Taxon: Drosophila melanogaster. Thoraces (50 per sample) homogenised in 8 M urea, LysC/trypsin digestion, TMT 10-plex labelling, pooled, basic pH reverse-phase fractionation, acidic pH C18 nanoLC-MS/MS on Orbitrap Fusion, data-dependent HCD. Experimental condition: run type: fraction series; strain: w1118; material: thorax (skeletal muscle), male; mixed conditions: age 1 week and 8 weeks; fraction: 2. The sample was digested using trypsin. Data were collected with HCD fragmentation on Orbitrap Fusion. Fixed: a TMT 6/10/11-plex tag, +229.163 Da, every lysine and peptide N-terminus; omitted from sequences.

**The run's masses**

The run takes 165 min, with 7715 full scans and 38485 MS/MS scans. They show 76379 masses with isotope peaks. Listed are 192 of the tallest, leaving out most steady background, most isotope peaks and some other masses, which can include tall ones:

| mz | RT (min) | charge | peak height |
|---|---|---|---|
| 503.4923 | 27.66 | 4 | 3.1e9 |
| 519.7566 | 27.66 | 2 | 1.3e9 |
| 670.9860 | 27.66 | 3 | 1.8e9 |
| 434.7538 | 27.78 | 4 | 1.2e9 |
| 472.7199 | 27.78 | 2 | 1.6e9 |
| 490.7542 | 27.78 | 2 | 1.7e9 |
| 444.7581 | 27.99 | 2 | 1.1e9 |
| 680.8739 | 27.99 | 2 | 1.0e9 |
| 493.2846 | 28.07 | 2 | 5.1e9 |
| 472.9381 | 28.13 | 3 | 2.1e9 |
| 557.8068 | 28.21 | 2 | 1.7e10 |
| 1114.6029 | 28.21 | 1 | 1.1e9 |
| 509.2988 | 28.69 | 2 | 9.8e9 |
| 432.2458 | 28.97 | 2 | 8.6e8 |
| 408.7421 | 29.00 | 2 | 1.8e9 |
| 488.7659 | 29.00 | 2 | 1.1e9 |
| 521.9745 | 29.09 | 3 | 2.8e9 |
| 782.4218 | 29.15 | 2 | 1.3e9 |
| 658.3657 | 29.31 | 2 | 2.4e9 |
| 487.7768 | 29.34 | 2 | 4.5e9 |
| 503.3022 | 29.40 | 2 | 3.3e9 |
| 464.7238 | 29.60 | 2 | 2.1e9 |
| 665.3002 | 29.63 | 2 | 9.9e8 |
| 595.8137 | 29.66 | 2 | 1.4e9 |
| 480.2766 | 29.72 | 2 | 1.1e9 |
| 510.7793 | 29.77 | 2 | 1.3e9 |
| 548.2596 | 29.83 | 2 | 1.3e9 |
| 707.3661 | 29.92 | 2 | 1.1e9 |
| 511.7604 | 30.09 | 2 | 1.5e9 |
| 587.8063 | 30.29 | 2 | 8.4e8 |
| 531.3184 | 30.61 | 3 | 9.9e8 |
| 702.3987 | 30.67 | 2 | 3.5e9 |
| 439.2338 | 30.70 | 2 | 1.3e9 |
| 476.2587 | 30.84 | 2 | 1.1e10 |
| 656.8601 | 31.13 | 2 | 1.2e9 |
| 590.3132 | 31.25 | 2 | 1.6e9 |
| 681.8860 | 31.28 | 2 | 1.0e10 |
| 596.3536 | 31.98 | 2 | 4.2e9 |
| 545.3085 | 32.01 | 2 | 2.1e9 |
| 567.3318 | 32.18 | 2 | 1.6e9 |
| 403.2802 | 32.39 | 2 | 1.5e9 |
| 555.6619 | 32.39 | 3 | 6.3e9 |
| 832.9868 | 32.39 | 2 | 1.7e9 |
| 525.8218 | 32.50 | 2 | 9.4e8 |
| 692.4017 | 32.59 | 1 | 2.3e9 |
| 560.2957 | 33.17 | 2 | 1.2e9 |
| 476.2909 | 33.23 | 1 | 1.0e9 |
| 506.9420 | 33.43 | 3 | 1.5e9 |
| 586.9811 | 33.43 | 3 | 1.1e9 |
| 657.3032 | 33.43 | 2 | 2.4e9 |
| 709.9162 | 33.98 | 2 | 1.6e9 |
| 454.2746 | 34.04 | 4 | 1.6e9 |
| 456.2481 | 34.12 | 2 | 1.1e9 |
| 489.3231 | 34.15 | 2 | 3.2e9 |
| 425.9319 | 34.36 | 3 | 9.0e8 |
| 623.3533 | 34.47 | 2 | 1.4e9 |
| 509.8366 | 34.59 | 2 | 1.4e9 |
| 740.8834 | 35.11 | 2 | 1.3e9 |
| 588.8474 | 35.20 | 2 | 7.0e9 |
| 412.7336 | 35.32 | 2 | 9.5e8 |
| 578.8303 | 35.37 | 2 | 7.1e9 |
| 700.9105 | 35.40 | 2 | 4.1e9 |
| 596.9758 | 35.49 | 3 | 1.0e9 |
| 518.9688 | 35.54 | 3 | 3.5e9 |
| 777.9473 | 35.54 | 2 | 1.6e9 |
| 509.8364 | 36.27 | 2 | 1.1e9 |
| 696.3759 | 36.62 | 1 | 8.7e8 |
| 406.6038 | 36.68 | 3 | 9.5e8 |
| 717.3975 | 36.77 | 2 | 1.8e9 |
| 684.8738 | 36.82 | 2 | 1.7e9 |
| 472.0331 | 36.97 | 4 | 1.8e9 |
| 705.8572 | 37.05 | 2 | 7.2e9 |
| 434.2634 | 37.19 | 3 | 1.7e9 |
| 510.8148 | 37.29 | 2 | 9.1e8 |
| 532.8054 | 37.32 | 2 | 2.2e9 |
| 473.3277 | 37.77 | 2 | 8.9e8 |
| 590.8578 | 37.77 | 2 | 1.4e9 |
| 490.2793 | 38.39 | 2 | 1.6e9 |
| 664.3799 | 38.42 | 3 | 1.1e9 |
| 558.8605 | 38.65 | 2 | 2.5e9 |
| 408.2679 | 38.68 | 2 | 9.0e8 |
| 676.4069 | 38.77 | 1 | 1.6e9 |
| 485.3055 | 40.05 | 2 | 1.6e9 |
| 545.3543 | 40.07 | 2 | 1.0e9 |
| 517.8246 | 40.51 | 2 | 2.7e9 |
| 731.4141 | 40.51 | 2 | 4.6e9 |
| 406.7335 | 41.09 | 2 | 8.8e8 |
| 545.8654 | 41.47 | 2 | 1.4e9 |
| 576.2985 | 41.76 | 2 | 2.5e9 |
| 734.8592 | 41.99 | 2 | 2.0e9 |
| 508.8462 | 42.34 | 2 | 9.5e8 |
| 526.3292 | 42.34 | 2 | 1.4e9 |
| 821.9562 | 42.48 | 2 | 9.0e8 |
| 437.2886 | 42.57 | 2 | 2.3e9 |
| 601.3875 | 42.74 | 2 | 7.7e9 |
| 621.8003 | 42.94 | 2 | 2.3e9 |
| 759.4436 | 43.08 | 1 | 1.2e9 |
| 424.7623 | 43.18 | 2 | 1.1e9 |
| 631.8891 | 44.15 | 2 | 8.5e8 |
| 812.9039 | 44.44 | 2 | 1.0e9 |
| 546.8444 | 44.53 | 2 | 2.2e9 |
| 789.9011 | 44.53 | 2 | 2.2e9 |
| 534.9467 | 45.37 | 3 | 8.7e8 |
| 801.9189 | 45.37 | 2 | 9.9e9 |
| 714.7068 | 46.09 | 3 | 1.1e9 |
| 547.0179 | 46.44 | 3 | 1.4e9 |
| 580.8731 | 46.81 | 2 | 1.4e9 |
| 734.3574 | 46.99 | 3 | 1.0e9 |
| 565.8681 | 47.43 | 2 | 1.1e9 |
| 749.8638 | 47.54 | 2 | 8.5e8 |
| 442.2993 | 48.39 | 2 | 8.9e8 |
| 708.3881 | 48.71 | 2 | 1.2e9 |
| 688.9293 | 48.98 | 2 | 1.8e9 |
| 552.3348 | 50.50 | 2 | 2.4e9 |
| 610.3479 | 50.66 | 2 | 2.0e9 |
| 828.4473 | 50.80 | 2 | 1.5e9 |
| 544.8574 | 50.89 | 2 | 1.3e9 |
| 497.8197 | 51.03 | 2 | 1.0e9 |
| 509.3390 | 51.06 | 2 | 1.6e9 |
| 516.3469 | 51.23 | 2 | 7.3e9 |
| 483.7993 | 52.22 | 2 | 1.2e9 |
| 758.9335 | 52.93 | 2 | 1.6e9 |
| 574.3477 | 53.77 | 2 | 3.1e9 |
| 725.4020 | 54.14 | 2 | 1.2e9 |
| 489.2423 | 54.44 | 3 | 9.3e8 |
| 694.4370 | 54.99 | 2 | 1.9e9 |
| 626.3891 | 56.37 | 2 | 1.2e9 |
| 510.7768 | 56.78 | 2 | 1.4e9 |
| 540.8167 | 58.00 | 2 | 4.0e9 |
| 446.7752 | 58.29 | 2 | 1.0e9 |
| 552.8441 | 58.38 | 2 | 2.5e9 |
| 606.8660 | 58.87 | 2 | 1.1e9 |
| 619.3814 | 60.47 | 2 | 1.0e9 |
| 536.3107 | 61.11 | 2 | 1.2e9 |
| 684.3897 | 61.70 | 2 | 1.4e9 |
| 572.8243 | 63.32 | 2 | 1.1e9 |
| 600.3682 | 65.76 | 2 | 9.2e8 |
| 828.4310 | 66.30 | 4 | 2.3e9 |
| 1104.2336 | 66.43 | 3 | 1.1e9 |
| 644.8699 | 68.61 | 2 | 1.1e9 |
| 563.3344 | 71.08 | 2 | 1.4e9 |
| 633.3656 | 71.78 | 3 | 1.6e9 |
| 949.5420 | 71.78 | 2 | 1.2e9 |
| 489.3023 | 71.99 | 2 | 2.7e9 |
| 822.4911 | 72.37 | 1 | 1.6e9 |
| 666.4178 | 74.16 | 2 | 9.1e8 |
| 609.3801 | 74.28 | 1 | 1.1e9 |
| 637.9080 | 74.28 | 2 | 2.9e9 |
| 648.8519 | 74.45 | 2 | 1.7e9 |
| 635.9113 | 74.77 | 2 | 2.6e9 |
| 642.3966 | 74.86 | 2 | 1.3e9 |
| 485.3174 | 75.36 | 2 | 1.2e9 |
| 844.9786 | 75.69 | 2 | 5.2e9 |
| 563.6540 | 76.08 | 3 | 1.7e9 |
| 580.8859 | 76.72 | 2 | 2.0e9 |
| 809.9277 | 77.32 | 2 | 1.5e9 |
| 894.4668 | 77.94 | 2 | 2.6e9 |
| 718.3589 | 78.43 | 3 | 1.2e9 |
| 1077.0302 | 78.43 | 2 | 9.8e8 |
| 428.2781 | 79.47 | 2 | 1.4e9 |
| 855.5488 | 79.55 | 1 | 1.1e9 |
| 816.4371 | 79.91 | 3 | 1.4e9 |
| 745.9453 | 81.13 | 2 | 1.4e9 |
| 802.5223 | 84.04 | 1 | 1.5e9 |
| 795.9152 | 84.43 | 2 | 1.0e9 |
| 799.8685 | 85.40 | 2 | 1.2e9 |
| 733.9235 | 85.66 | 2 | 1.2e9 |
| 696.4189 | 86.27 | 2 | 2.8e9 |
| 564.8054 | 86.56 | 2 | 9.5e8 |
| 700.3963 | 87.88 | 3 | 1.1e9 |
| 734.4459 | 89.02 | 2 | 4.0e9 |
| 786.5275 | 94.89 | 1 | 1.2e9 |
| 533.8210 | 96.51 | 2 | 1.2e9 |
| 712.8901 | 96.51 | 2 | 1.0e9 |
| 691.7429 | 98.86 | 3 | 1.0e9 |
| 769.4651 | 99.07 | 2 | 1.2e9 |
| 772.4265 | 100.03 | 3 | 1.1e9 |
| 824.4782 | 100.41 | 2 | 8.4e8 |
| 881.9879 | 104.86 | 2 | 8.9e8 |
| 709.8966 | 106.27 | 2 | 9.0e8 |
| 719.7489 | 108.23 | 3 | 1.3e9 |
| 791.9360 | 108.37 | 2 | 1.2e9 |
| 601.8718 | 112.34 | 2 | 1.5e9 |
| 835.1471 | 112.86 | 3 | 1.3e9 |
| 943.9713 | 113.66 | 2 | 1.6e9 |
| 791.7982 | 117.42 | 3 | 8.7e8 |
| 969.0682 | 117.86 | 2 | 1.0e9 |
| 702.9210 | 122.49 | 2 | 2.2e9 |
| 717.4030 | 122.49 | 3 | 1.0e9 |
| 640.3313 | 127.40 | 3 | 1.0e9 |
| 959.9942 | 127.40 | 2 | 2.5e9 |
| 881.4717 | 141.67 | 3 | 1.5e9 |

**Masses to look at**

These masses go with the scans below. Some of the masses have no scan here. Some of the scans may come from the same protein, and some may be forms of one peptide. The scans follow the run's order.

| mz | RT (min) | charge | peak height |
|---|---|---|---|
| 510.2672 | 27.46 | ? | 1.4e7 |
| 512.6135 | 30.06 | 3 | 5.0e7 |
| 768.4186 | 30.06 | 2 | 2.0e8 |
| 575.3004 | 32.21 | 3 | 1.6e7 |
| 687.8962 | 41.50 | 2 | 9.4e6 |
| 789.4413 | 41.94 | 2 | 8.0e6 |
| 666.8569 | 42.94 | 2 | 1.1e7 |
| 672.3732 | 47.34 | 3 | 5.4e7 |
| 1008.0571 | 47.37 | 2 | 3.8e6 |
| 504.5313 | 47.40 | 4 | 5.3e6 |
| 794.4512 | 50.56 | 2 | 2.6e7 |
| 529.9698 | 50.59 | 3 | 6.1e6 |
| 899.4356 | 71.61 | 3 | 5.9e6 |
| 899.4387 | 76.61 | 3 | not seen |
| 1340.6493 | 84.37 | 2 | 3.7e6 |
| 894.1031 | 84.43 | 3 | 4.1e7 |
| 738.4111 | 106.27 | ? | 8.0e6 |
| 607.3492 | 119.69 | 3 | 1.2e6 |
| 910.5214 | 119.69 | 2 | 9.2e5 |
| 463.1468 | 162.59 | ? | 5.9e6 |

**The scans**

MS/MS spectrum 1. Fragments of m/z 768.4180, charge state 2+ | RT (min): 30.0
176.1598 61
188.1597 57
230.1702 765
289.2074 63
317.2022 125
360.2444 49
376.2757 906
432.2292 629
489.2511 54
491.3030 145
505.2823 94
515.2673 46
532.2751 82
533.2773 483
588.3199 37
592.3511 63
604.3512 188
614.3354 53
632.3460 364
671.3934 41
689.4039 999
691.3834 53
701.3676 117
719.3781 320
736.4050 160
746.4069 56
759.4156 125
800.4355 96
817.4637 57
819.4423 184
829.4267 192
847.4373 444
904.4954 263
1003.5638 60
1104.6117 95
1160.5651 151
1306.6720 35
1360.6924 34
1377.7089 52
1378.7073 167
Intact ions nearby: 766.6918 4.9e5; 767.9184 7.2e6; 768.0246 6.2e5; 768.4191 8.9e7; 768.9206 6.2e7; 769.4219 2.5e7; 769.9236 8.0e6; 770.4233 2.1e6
Best hit: SDTVSQPTDK
Certainty: confident, 99%
From: LD34157p (Dmel\CG10184, Q9VCK6)
Fragment annotation:
  376.2757 y1
  491.3030 y2
  592.3511 y3
  689.4039 y4
  817.4637 y5
  904.4954 y6
  1003.5638 y7
  1104.6117 y8
  317.2022 b1
  432.2292 b2
  533.2773 b3
  632.3460 b4
  719.3781 b5
  847.4373 b6
  1160.5651 b9
  671.3934 y4-H2O
  800.4355 y5-NH3
  515.2673 b3-H2O
  614.3354 b4-H2O
  701.3676 b5-H2O
  829.4267 b6-H2O
  289.2074 a1
  505.2823 a3
  604.3512 a4
  691.3834 a5
  819.4423 a6
  759.4156 parent-H2O(2+)
  230.1702 tag ion

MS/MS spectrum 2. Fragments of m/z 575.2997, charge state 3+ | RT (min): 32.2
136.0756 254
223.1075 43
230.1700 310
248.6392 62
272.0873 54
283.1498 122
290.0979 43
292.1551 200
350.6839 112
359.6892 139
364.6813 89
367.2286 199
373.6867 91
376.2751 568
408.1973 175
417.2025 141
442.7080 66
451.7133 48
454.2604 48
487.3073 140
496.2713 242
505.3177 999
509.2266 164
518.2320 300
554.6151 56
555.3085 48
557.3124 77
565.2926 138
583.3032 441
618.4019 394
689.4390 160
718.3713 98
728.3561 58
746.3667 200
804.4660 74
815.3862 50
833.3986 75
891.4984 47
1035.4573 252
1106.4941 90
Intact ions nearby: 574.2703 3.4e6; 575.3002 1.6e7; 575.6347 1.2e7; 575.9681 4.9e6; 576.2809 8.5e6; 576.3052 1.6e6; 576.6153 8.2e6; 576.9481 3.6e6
Best hit: HESYSSDALEK
Certainty: confident, 99%
From: DNA-binding protein modulo (mod, P13469)
Fragment annotation:
  376.2751 y1
  505.3177 y2
  618.4019 y3
  689.4390 y4
  804.4660 y5
  891.4984 y6
  367.2286 b1
  496.2713 b2
  248.6392 b2(2+)
  583.3032 b3
  292.1551 b3(2+)
  746.3667 b4
  373.6867 b4(2+)
  833.3986 b5
  417.2025 b5(2+)
  1035.4573 b7
  518.2320 b7(2+)
  1106.4941 b8
  487.3073 y2-H2O
  565.2926 b3-H2O
  283.1498 b3-H2O(2+)
  728.3561 b4-H2O
  364.6813 b4-H2O(2+)
  815.3862 b5-H2O
  408.1973 b5-H2O(2+)
  451.7133 b6-H2O(2+)
  509.2266 b7-H2O(2+)
  555.3085 a3
  718.3713 a4
  272.0873 internal SSD-H2O
  290.0979 internal SSD
  136.0756 imm Y
  230.1700 tag ion

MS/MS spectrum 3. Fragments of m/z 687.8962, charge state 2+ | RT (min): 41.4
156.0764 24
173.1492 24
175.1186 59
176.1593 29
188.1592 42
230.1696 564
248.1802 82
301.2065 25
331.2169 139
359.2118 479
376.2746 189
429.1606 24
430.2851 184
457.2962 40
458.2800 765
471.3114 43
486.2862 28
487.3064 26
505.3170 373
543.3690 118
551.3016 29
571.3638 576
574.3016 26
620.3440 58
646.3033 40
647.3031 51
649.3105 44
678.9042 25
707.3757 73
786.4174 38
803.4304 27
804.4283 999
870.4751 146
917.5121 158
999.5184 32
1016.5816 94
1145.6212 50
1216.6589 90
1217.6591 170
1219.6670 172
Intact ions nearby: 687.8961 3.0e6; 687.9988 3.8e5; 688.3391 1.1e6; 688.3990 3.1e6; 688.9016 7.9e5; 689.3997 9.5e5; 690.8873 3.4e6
Best hit: EVIPSDEK
Certainty: confident, 99%
From: Eukaryotic translation initiation factor 4E transporter (4E-T, Q8IH18)
Fragment annotation:
  376.2746 y1
  505.3170 y2
  620.3440 y3
  707.3757 y4
  804.4283 y5
  917.5121 y6
  1016.5816 y7
  359.2118 b1
  458.2800 b2
  571.3638 b3
  870.4751 b6
  999.5184 b7
  487.3064 y2-H2O
  786.4174 y5-H2O
  331.2169 a1
  430.2851 a2
  543.3690 a3
  429.1606 internal PSDE
  230.1696 tag ion

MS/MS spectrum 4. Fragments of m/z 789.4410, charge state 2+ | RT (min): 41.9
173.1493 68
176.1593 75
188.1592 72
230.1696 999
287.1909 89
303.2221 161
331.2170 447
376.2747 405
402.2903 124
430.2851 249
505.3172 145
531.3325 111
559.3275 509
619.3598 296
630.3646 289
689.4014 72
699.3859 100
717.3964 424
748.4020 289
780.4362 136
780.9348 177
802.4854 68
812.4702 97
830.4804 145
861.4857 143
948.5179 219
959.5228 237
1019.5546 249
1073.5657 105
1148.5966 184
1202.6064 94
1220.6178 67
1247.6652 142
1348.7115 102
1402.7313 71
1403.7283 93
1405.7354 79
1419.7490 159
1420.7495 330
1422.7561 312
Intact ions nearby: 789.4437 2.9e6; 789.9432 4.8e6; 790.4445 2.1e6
Best hit: TVEASIENEK
Certainty: confident, 99%
From: Eukaryotic translation initiation factor 4E transporter (4E-T, Q8IH18)
Fragment annotation:
  376.2747 y1
  505.3172 y2
  619.3598 y3
  748.4020 y4
  861.4857 y5
  948.5179 y6
  1019.5546 y7
  1148.5966 y8
  1247.6652 y9
  331.2170 b1
  430.2851 b2
  559.3275 b3
  630.3646 b4
  717.3964 b5
  830.4804 b6
  959.5228 b7
  1073.5657 b8
  1202.6064 b9
  699.3859 b5-H2O
  812.4702 b6-H2O
  303.2221 a1
  402.2903 a2
  531.3325 a3
  689.4014 a5
  802.4854 a6
  780.4362 parent-H2O(2+)
  780.9348 parent-NH3(2+)
  230.1696 tag ion

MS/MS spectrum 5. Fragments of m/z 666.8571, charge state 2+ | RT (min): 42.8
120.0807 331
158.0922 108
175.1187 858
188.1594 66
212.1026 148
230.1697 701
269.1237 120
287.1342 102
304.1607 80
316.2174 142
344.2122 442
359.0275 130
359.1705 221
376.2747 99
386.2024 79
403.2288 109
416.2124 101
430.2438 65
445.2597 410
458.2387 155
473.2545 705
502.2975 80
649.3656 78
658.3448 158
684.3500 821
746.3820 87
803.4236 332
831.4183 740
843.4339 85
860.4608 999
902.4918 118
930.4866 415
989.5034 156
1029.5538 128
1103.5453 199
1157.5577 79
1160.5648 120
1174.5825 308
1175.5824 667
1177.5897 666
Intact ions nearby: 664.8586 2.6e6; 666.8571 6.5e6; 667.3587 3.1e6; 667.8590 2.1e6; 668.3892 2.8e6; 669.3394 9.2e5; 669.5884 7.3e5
Best hit: NEPNFVVER
Certainty: confident, 99%
From: Heterochromatin protein 1c (HP1c, Q9VCU6)
Fragment annotation:
  175.1187 y1
  304.1607 y2
  403.2288 y3
  502.2975 y4
  649.3656 y5
  860.4608 y7
  989.5034 y8
  344.2122 b1
  473.2545 b2
  684.3500 b4
  831.4183 b5
  930.4866 b6
  1029.5538 b7
  158.0922 y1-NH3
  287.1342 y2-NH3
  386.2024 y3-NH3
  746.3820 y6-NH3
  843.4339 y7-NH3
  316.2174 a1
  445.2597 a2
  803.4236 a5
  902.4918 a6
  658.3448 parent-NH3(2+)
  212.1026 internal PN
  359.1705 internal PNF
  458.2387 internal PNFV
  120.0807 imm F
  230.1697 tag ion

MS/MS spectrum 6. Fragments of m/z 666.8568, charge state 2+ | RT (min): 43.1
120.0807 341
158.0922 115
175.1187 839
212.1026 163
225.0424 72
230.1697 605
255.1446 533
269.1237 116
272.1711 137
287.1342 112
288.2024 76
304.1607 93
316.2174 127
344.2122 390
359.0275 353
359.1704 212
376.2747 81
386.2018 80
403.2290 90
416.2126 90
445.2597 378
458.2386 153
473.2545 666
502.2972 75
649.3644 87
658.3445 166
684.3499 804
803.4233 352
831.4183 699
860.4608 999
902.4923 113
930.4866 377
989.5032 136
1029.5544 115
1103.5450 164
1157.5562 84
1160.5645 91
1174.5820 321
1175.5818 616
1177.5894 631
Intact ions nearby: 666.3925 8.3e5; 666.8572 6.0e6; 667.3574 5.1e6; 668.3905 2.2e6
Same precursor as scan 5 and at about the same time. Shared peaks include that scan's b7, y1, y2, y3, y4, y5, y7 and y8.
Best hit: NEPNFVVER
Certainty: confident, 99%
From: Heterochromatin protein 1c (HP1c, Q9VCU6)
Fragment annotation:
  175.1187 y1
  304.1607 y2
  403.2290 y3
  502.2972 y4
  649.3644 y5
  860.4608 y7
  989.5032 y8
  344.2122 b1
  473.2545 b2
  684.3499 b4
  831.4183 b5
  930.4866 b6
  1029.5544 b7
  158.0922 y1-NH3
  287.1342 y2-NH3
  386.2018 y3-NH3
  316.2174 a1
  445.2597 a2
  803.4233 a5
  902.4923 a6
  658.3445 parent-NH3(2+)
  212.1026 internal PN
  359.1704 internal PNF
  458.2386 internal PNFV
  120.0807 imm F
  230.1697 tag ion

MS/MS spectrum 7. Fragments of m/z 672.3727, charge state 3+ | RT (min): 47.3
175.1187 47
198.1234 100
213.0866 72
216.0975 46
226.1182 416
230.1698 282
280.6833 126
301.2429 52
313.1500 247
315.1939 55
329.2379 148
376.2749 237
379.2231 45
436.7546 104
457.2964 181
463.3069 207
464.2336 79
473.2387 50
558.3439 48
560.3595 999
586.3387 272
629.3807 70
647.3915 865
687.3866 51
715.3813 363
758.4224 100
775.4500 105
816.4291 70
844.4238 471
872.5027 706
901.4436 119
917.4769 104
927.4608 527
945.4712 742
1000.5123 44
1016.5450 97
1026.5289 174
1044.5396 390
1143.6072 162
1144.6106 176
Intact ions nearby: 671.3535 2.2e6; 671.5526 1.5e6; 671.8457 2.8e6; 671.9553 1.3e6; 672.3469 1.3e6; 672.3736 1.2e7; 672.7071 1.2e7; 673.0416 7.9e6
Best hit: VQEEETVVPQSPSK
Certainty: confident, 99%
From: DNA-binding protein modulo (mod, P13469)
Fragment annotation:
  376.2749 y1
  463.3069 y2
  560.3595 y3
  280.6833 y3(2+)
  647.3915 y4
  775.4500 y5
  872.5027 y6
  436.7546 y6(2+)
  329.2379 b1
  457.2964 b2
  586.3387 b3
  715.3813 b4
  844.4238 b5
  945.4712 b6
  1044.5396 b7
  1143.6072 b8
  629.3807 y4-H2O
  315.1939 y4-H2O(2+)
  758.4224 y5-NH3
  379.2231 y5-H2O(2+)
  927.4608 b6-H2O
  1026.5289 b7-H2O
  301.2429 a1
  558.3439 a3
  687.3866 a4
  816.4291 a5
  917.4769 a6
  1016.5450 a7
  198.1234 internal PQ-CO
  216.0975 internal QS
  226.1182 internal PQ
  313.1500 internal PQS
  230.1698 tag ion
  1144.6106 b8 iso1

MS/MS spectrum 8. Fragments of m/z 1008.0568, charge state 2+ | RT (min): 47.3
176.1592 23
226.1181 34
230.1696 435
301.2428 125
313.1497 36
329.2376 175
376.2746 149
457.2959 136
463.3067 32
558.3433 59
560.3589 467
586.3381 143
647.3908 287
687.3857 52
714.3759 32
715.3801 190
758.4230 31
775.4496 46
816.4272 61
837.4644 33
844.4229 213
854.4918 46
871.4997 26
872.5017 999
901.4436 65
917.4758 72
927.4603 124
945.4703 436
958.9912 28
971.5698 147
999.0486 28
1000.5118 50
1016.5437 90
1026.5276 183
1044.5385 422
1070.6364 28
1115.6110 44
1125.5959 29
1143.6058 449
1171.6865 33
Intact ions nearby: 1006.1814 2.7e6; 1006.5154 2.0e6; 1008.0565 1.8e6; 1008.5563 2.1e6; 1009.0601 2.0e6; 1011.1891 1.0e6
Same neutral mass as scan 7, at another charge and at about the same time. Shared peaks include that scan's b7, b8, y1, y2, y3, y4, y5 and y6.
Best hit: VQEEETVVPQSPSK
Certainty: confident, 99%
From: DNA-binding protein modulo (mod, P13469)
Fragment annotation:
  376.2746 y1
  463.3067 y2
  560.3589 y3
  647.3908 y4
  775.4496 y5
  872.5017 y6
  971.5698 y7
  1070.6364 y8
  1171.6865 y9
  329.2376 b1
  457.2959 b2
  586.3381 b3
  715.3801 b4
  844.4229 b5
  945.4703 b6
  1044.5385 b7
  1143.6058 b8
  758.4230 y5-NH3
  854.4918 y6-H2O
  927.4603 b6-H2O
  1026.5276 b7-H2O
  1125.5959 b8-H2O
  301.2428 a1
  558.3433 a3
  687.3857 a4
  816.4272 a5
  917.4758 a6
  1016.5437 a7
  1115.6110 a8
  999.0486 parent-H2O(2+)
  226.1181 internal PQ
  313.1497 internal PQS
  230.1696 tag ion

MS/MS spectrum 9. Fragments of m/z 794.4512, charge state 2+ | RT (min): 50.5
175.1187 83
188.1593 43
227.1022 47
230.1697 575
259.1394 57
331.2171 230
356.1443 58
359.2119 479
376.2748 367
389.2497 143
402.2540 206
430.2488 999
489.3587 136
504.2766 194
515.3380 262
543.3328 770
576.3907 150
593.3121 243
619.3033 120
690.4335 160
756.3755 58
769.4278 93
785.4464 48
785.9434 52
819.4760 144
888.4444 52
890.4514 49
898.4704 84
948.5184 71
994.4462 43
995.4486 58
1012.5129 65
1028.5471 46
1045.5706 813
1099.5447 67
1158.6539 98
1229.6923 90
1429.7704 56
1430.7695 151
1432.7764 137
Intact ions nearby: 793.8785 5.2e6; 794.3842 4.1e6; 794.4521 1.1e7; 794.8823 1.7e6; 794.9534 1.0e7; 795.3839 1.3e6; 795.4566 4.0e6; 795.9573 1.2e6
Best hit: EALPEENSLK
Certainty: confident, 99%
From: Protein lethal(3)malignant blood neoplasm 1 (l(3)mbn, P52302)
Fragment annotation:
  376.2748 y1
  489.3587 y2
  576.3907 y3
  690.4335 y4
  819.4760 y5
  948.5184 y6
  1045.5706 y7
  1158.6539 y8
  1229.6923 y9
  359.2119 b1
  430.2488 b2
  543.3328 b3
  769.4278 b5
  898.4704 b6
  1012.5129 b7
  1099.5447 b8
  1028.5471 y7-NH3
  331.2171 a1
  402.2540 a2
  515.3380 a3
  785.4464 parent-H2O(2+)
  785.9434 parent-NH3(2+)
  227.1022 internal PE
  356.1443 internal PEE
  230.1697 tag ion
Apparently also in the isolation window: TFDYPDDDITR [z=2] - y1 175.1187, y3 389.2497, y4 504.2766, b3 593.3121, y5 619.3033, b4 756.3755, y8 994.4462

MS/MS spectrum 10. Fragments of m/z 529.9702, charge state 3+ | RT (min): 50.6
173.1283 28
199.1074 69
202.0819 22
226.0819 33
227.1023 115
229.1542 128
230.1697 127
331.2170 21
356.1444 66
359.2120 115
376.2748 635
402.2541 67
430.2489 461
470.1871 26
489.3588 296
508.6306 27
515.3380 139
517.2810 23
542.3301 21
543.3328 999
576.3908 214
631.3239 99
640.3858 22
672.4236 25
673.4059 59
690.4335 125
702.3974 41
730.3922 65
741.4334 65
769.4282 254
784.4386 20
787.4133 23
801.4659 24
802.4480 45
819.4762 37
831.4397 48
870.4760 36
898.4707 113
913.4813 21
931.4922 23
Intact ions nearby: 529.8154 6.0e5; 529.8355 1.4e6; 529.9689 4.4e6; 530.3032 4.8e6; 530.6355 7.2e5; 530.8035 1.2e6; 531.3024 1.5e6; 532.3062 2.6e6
The same neutral mass as scan 9, at another charge and at about the same time. Shared peaks include that scan's b3, b5, b6, y1, y2, y3, y4 and y5.
Best hit: EALPEENSLK
Certainty: confident, 99%
From: Protein lethal(3)malignant blood neoplasm 1 (l(3)mbn, P52302)
Fragment annotation:
  376.2748 y1
  489.3588 y2
  576.3908 y3
  690.4335 y4
  819.4762 y5
  359.2120 b1
  430.2489 b2
  543.3328 b3
  640.3858 b4
  769.4282 b5
  898.4707 b6
  672.4236 y4-H2O
  673.4059 y4-NH3
  801.4659 y5-H2O
  802.4480 y5-NH3
  931.4922 y6-NH3
  331.2170 a1
  402.2541 a2
  515.3380 a3
  741.4334 a5
  870.4760 a6
  199.1074 internal PE-CO
  202.0819 internal NS
  227.1023 internal PE
  356.1444 internal PEE
  470.1871 internal PEEN
  230.1697 tag ion

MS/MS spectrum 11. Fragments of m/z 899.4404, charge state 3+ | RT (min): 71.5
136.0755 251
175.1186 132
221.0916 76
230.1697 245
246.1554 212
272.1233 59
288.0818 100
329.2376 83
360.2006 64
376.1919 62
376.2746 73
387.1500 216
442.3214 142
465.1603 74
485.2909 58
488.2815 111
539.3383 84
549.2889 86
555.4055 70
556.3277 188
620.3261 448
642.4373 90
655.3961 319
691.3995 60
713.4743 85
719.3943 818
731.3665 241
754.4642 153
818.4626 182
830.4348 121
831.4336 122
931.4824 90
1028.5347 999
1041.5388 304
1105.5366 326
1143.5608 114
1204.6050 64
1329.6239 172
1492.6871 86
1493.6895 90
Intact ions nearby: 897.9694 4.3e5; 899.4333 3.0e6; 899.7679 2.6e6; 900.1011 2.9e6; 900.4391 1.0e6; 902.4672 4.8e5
Best hit: M[Oxidation]ATAVVGDDVYGEDPTVNELEAR
Certainty: fairly confident, 90%
From: LD34157p (Dmel\CG10184, Q9VCK6)
Fragment annotation:
  175.1186 y1
  246.1554 y2
  488.2815 y4
  731.3665 y6
  830.4348 y7
  931.4824 y8
  1028.5347 y9
  1143.5608 y10
  1329.6239 y12
  1492.6871 y13
  549.2889 b3
  620.3261 b4
  719.3943 b5
  818.4626 b6
  1105.5366 b9
  1204.6050 b10
  485.2909 b3-CH4SO
  556.3277 b4-CH4SO
  655.3961 b5-CH4SO
  754.4642 b6-CH4SO
  1041.5388 b9-CH4SO
  691.3995 a5
  221.0916 internal YG
  272.1233 internal VGD
  288.0818 internal GDD
  387.1500 internal VGDD
  465.1603 internal YGED
  136.0755 imm Y
  230.1697 tag ion
  831.4336 y7 iso1
  1493.6895 y13 iso1

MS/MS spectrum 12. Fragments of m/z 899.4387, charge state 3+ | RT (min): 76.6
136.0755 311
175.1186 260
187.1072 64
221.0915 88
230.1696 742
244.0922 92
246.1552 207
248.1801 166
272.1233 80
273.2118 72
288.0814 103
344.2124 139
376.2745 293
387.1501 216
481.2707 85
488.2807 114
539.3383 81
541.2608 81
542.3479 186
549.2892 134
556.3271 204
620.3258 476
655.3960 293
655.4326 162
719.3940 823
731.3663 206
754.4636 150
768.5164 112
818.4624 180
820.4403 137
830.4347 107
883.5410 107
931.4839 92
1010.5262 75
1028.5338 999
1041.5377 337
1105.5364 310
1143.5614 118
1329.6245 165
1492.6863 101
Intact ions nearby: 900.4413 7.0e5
Same precursor as scan 11, but 5 min later. The peaks in common include scan 11's y4, y6, y7, y8, y9, y10, y12 and y13.
Best hit: M[Oxidation]ATAVVGDDVYGEDPTVNELEAR
Certainty: confident, 99%
From: LD34157p (Dmel\CG10184, Q9VCK6)
Fragment annotation:
  175.1186 y1
  246.1552 y2
  488.2807 y4
  731.3663 y6
  830.4347 y7
  931.4839 y8
  1028.5338 y9
  1143.5614 y10
  1329.6245 y12
  1492.6863 y13
  549.2892 b3
  620.3258 b4
  719.3940 b5
  818.4624 b6
  1105.5364 b9
  1010.5262 y9-H2O
  556.3271 b4-CH4SO
  655.3960 b5-CH4SO
  754.4636 b6-CH4SO
  1041.5377 b9-CH4SO
  221.0915 internal YG
  244.0922 internal NE
  272.1233 internal VGD
  288.0814 internal GDD
  387.1501 internal VGDD
  541.2608 internal PTVNE
  136.0755 imm Y
  230.1696 tag ion

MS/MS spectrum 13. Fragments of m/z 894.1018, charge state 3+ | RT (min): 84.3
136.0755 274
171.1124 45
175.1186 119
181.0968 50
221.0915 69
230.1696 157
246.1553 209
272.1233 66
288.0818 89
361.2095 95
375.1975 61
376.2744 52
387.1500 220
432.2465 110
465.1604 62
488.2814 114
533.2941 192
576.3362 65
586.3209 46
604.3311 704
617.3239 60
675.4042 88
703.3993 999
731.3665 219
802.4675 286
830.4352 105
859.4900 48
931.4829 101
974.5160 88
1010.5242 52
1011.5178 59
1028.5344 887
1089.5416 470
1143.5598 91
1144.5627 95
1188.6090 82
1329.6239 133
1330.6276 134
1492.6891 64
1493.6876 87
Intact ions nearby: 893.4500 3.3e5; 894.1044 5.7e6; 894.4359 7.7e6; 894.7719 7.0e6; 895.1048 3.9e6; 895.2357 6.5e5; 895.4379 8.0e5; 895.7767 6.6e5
Compared with scan 12, this peptide measures about 16.01 Da lighter. Shared peaks include scan 12's y4, y6, y7, y8, y9, y10, y12 and y13. Moved by the same mass: scan 12's b5 to 703.3993, b6 to 802.4675, b9 to 1089.5416.
Best hit: MATAVVGDDVYGEDPTVNELEAR
Certainty: confident, 99%
From: LD34157p (Dmel\CG10184, Q9VCK6)
Fragment annotation:
  175.1186 y1
  246.1553 y2
  375.1975 y3
  488.2814 y4
  617.3239 y5
  731.3665 y6
  830.4352 y7
  931.4829 y8
  1028.5344 y9
  1143.5598 y10
  1329.6239 y12
  1492.6891 y13
  361.2095 b1
  432.2465 b2
  533.2941 b3
  604.3311 b4
  703.3993 b5
  802.4675 b6
  859.4900 b7
  974.5160 b8
  1089.5416 b9
  1188.6090 b10
  1010.5242 y9-H2O
  586.3209 b4-H2O
  576.3362 a4
  675.4042 a5
  171.1124 internal AV
  221.0915 internal YG
  272.1233 internal VGD
  288.0818 internal GDD
  387.1500 internal VGDD
  465.1604 internal YGED
  136.0755 imm Y
  230.1696 tag ion
  1144.5627 y10 iso1
  1330.6276 y12 iso1
  1493.6876 y13 iso1

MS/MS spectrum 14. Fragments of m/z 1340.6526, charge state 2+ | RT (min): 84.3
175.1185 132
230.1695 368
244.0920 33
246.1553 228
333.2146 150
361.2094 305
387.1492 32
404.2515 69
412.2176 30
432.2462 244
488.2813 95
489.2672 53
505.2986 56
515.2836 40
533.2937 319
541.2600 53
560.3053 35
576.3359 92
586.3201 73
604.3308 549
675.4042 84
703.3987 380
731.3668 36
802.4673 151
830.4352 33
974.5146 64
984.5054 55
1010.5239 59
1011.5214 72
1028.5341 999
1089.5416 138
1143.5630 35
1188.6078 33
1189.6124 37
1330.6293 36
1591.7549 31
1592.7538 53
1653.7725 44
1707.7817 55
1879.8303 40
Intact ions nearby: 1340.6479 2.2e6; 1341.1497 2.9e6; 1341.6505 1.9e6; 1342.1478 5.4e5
Same neutral mass as scan 13, in a different charge state and at about the same time. The peaks in common include scan 13's b10, y1, y2, y4, y6, y7, y9 and y10.
Best hit: MATAVVGDDVYGEDPTVNELEAR
Certainty: confident, 99%
From: LD34157p (Dmel\CG10184, Q9VCK6)
Fragment annotation:
  175.1185 y1
  246.1553 y2
  488.2813 y4
  731.3668 y6
  830.4352 y7
  1028.5341 y9
  1143.5630 y10
  1591.7549 y14
  361.2094 b1
  432.2462 b2
  533.2937 b3
  604.3308 b4
  703.3987 b5
  802.4673 b6
  974.5146 b8
  1089.5416 b9
  1188.6078 b10
  1010.5239 y9-H2O
  515.2836 b3-H2O
  586.3201 b4-H2O
  333.2146 a1
  404.2515 a2
  505.2986 a3
  576.3359 a4
  675.4042 a5
  244.0920 internal NE
  387.1492 internal VGDD
  412.2176 internal PTVN
  541.2600 internal PTVNE
  230.1695 tag ion
  1011.5214 y9-H2O iso1
  1189.6124 b10 iso1
  1592.7538 y14 iso1

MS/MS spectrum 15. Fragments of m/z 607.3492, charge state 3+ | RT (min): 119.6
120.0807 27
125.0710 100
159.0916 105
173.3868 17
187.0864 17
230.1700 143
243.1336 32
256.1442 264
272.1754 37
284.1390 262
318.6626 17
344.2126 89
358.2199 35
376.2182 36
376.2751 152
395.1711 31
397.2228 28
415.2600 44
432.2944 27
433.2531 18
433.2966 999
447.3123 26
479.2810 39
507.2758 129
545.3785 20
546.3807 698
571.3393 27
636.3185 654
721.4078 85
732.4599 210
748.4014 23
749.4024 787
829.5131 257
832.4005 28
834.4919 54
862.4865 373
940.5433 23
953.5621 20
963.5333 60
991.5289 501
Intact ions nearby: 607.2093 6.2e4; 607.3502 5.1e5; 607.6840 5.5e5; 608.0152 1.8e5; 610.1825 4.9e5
Best hit: NYELLEPWLGK
Certainty: confident, 99%
From: Probable cytochrome P450 4s3 (Cyp4s3, Q9VXY0)
Fragment annotation:
  376.2751 y1
  433.2966 y2
  546.3807 y3
  732.4599 y4
  829.5131 y5
  415.2600 y5(2+)
  344.2126 b1
  507.2758 b2
  636.3185 b3
  749.4024 b4
  862.4865 b5
  991.5289 b6
  358.2199 y4-NH3(2+)
  940.5433 y6-H2O
  479.2810 a2
  721.4078 a4
  834.4919 a5
  963.5333 a6
  243.1336 internal EL
  256.1442 internal PW-CO
  284.1390 internal PW
  397.2228 internal PWL
  159.0916 imm W
  230.1700 tag ion

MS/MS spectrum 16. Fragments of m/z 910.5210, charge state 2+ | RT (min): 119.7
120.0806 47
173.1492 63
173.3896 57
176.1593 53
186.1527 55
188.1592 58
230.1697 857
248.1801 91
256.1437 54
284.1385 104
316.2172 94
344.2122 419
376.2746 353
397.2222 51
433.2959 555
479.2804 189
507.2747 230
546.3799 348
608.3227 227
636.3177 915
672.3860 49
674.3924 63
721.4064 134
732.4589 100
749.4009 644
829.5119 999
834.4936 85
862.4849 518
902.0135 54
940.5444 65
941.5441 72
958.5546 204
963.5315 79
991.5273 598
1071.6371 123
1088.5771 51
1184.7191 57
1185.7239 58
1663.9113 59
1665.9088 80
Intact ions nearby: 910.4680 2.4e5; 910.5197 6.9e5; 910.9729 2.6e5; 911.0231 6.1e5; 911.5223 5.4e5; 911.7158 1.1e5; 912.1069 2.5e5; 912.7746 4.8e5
The same neutral mass as scan 15, at another charge and at about the same time. Shared peaks include that scan's b4, b5, b6, y1, y2, y3, y4 and y5.
Best hit: NYELLEPWLGK
Certainty: confident, 99%
From: Probable cytochrome P450 4s3 (Cyp4s3, Q9VXY0)
Fragment annotation:
  376.2746 y1
  433.2959 y2
  546.3799 y3
  732.4589 y4
  829.5119 y5
  958.5546 y6
  1071.6371 y7
  1184.7191 y8
  344.2122 b1
  507.2747 b2
  636.3177 b3
  749.4009 b4
  862.4849 b5
  991.5273 b6
  1088.5771 b7
  940.5444 y6-H2O
  316.2172 a1
  479.2804 a2
  608.3227 a3
  721.4064 a4
  834.4936 a5
  963.5315 a6
  902.0135 parent-NH3(2+)
  256.1437 internal PW-CO
  284.1385 internal PW
  397.2222 internal PWL
  230.1697 tag ion
  941.5441 y6-H2O iso1
  1185.7239 y8 iso1

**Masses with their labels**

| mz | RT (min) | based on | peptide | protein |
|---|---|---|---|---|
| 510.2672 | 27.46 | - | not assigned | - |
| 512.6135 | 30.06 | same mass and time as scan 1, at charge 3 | SDTVSQPTDK | LD34157p (Q9VCK6) |
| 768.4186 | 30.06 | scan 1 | SDTVSQPTDK | LD34157p (Q9VCK6) |
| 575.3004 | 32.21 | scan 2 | HESYSSDALEK | mod |
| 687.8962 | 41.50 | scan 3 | EVIPSDEK | 4E-T |
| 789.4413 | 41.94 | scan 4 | TVEASIENEK | 4E-T |
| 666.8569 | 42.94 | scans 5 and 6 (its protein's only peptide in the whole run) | NEPNFVVER | HP1c (rests on one peptide) |
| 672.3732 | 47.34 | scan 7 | VQEEETVVPQSPSK | mod |
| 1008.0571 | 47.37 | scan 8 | VQEEETVVPQSPSK | mod |
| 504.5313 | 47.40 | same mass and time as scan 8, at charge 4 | VQEEETVVPQSPSK | mod |
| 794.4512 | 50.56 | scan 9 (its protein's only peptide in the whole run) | EALPEENSLK | l(3)mbn (rests on one peptide) |
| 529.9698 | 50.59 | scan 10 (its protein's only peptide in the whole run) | EALPEENSLK | l(3)mbn (rests on one peptide) |
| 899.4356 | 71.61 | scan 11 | M[Oxidation]ATAVVGDDVYGEDPTVNELEAR | LD34157p (Q9VCK6) |
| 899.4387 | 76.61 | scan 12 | M[Oxidation]ATAVVGDDVYGEDPTVNELEAR | LD34157p (Q9VCK6) |
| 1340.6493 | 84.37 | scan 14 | MATAVVGDDVYGEDPTVNELEAR | LD34157p (Q9VCK6) |
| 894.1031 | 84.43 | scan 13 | MATAVVGDDVYGEDPTVNELEAR | LD34157p (Q9VCK6) |
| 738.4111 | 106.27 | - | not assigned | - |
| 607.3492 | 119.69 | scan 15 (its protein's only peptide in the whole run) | NYELLEPWLGK | Cyp4s3 (rests on one peptide) |
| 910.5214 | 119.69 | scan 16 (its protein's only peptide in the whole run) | NYELLEPWLGK | Cyp4s3 (rests on one peptide) |
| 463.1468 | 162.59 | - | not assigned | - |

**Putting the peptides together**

- Scans 1, 11, 12, 13 and 14: 2 peptides of LD34157p (Dmel\CG10184, Q9VCK6). These scans cover residues 11-20 and 25-47 of its 383 residues.
- Scans 2, 7 and 8: 2 peptides of DNA-binding protein modulo (mod, P13469). These scans cover residues 32-45 and 350-360 of its 542 residues.
- Scans 3 and 4: 2 peptides of Eukaryotic translation initiation factor 4E transporter (4E-T, Q8IH18). These scans cover residues 236-245 and 396-403 of its 1010 residues.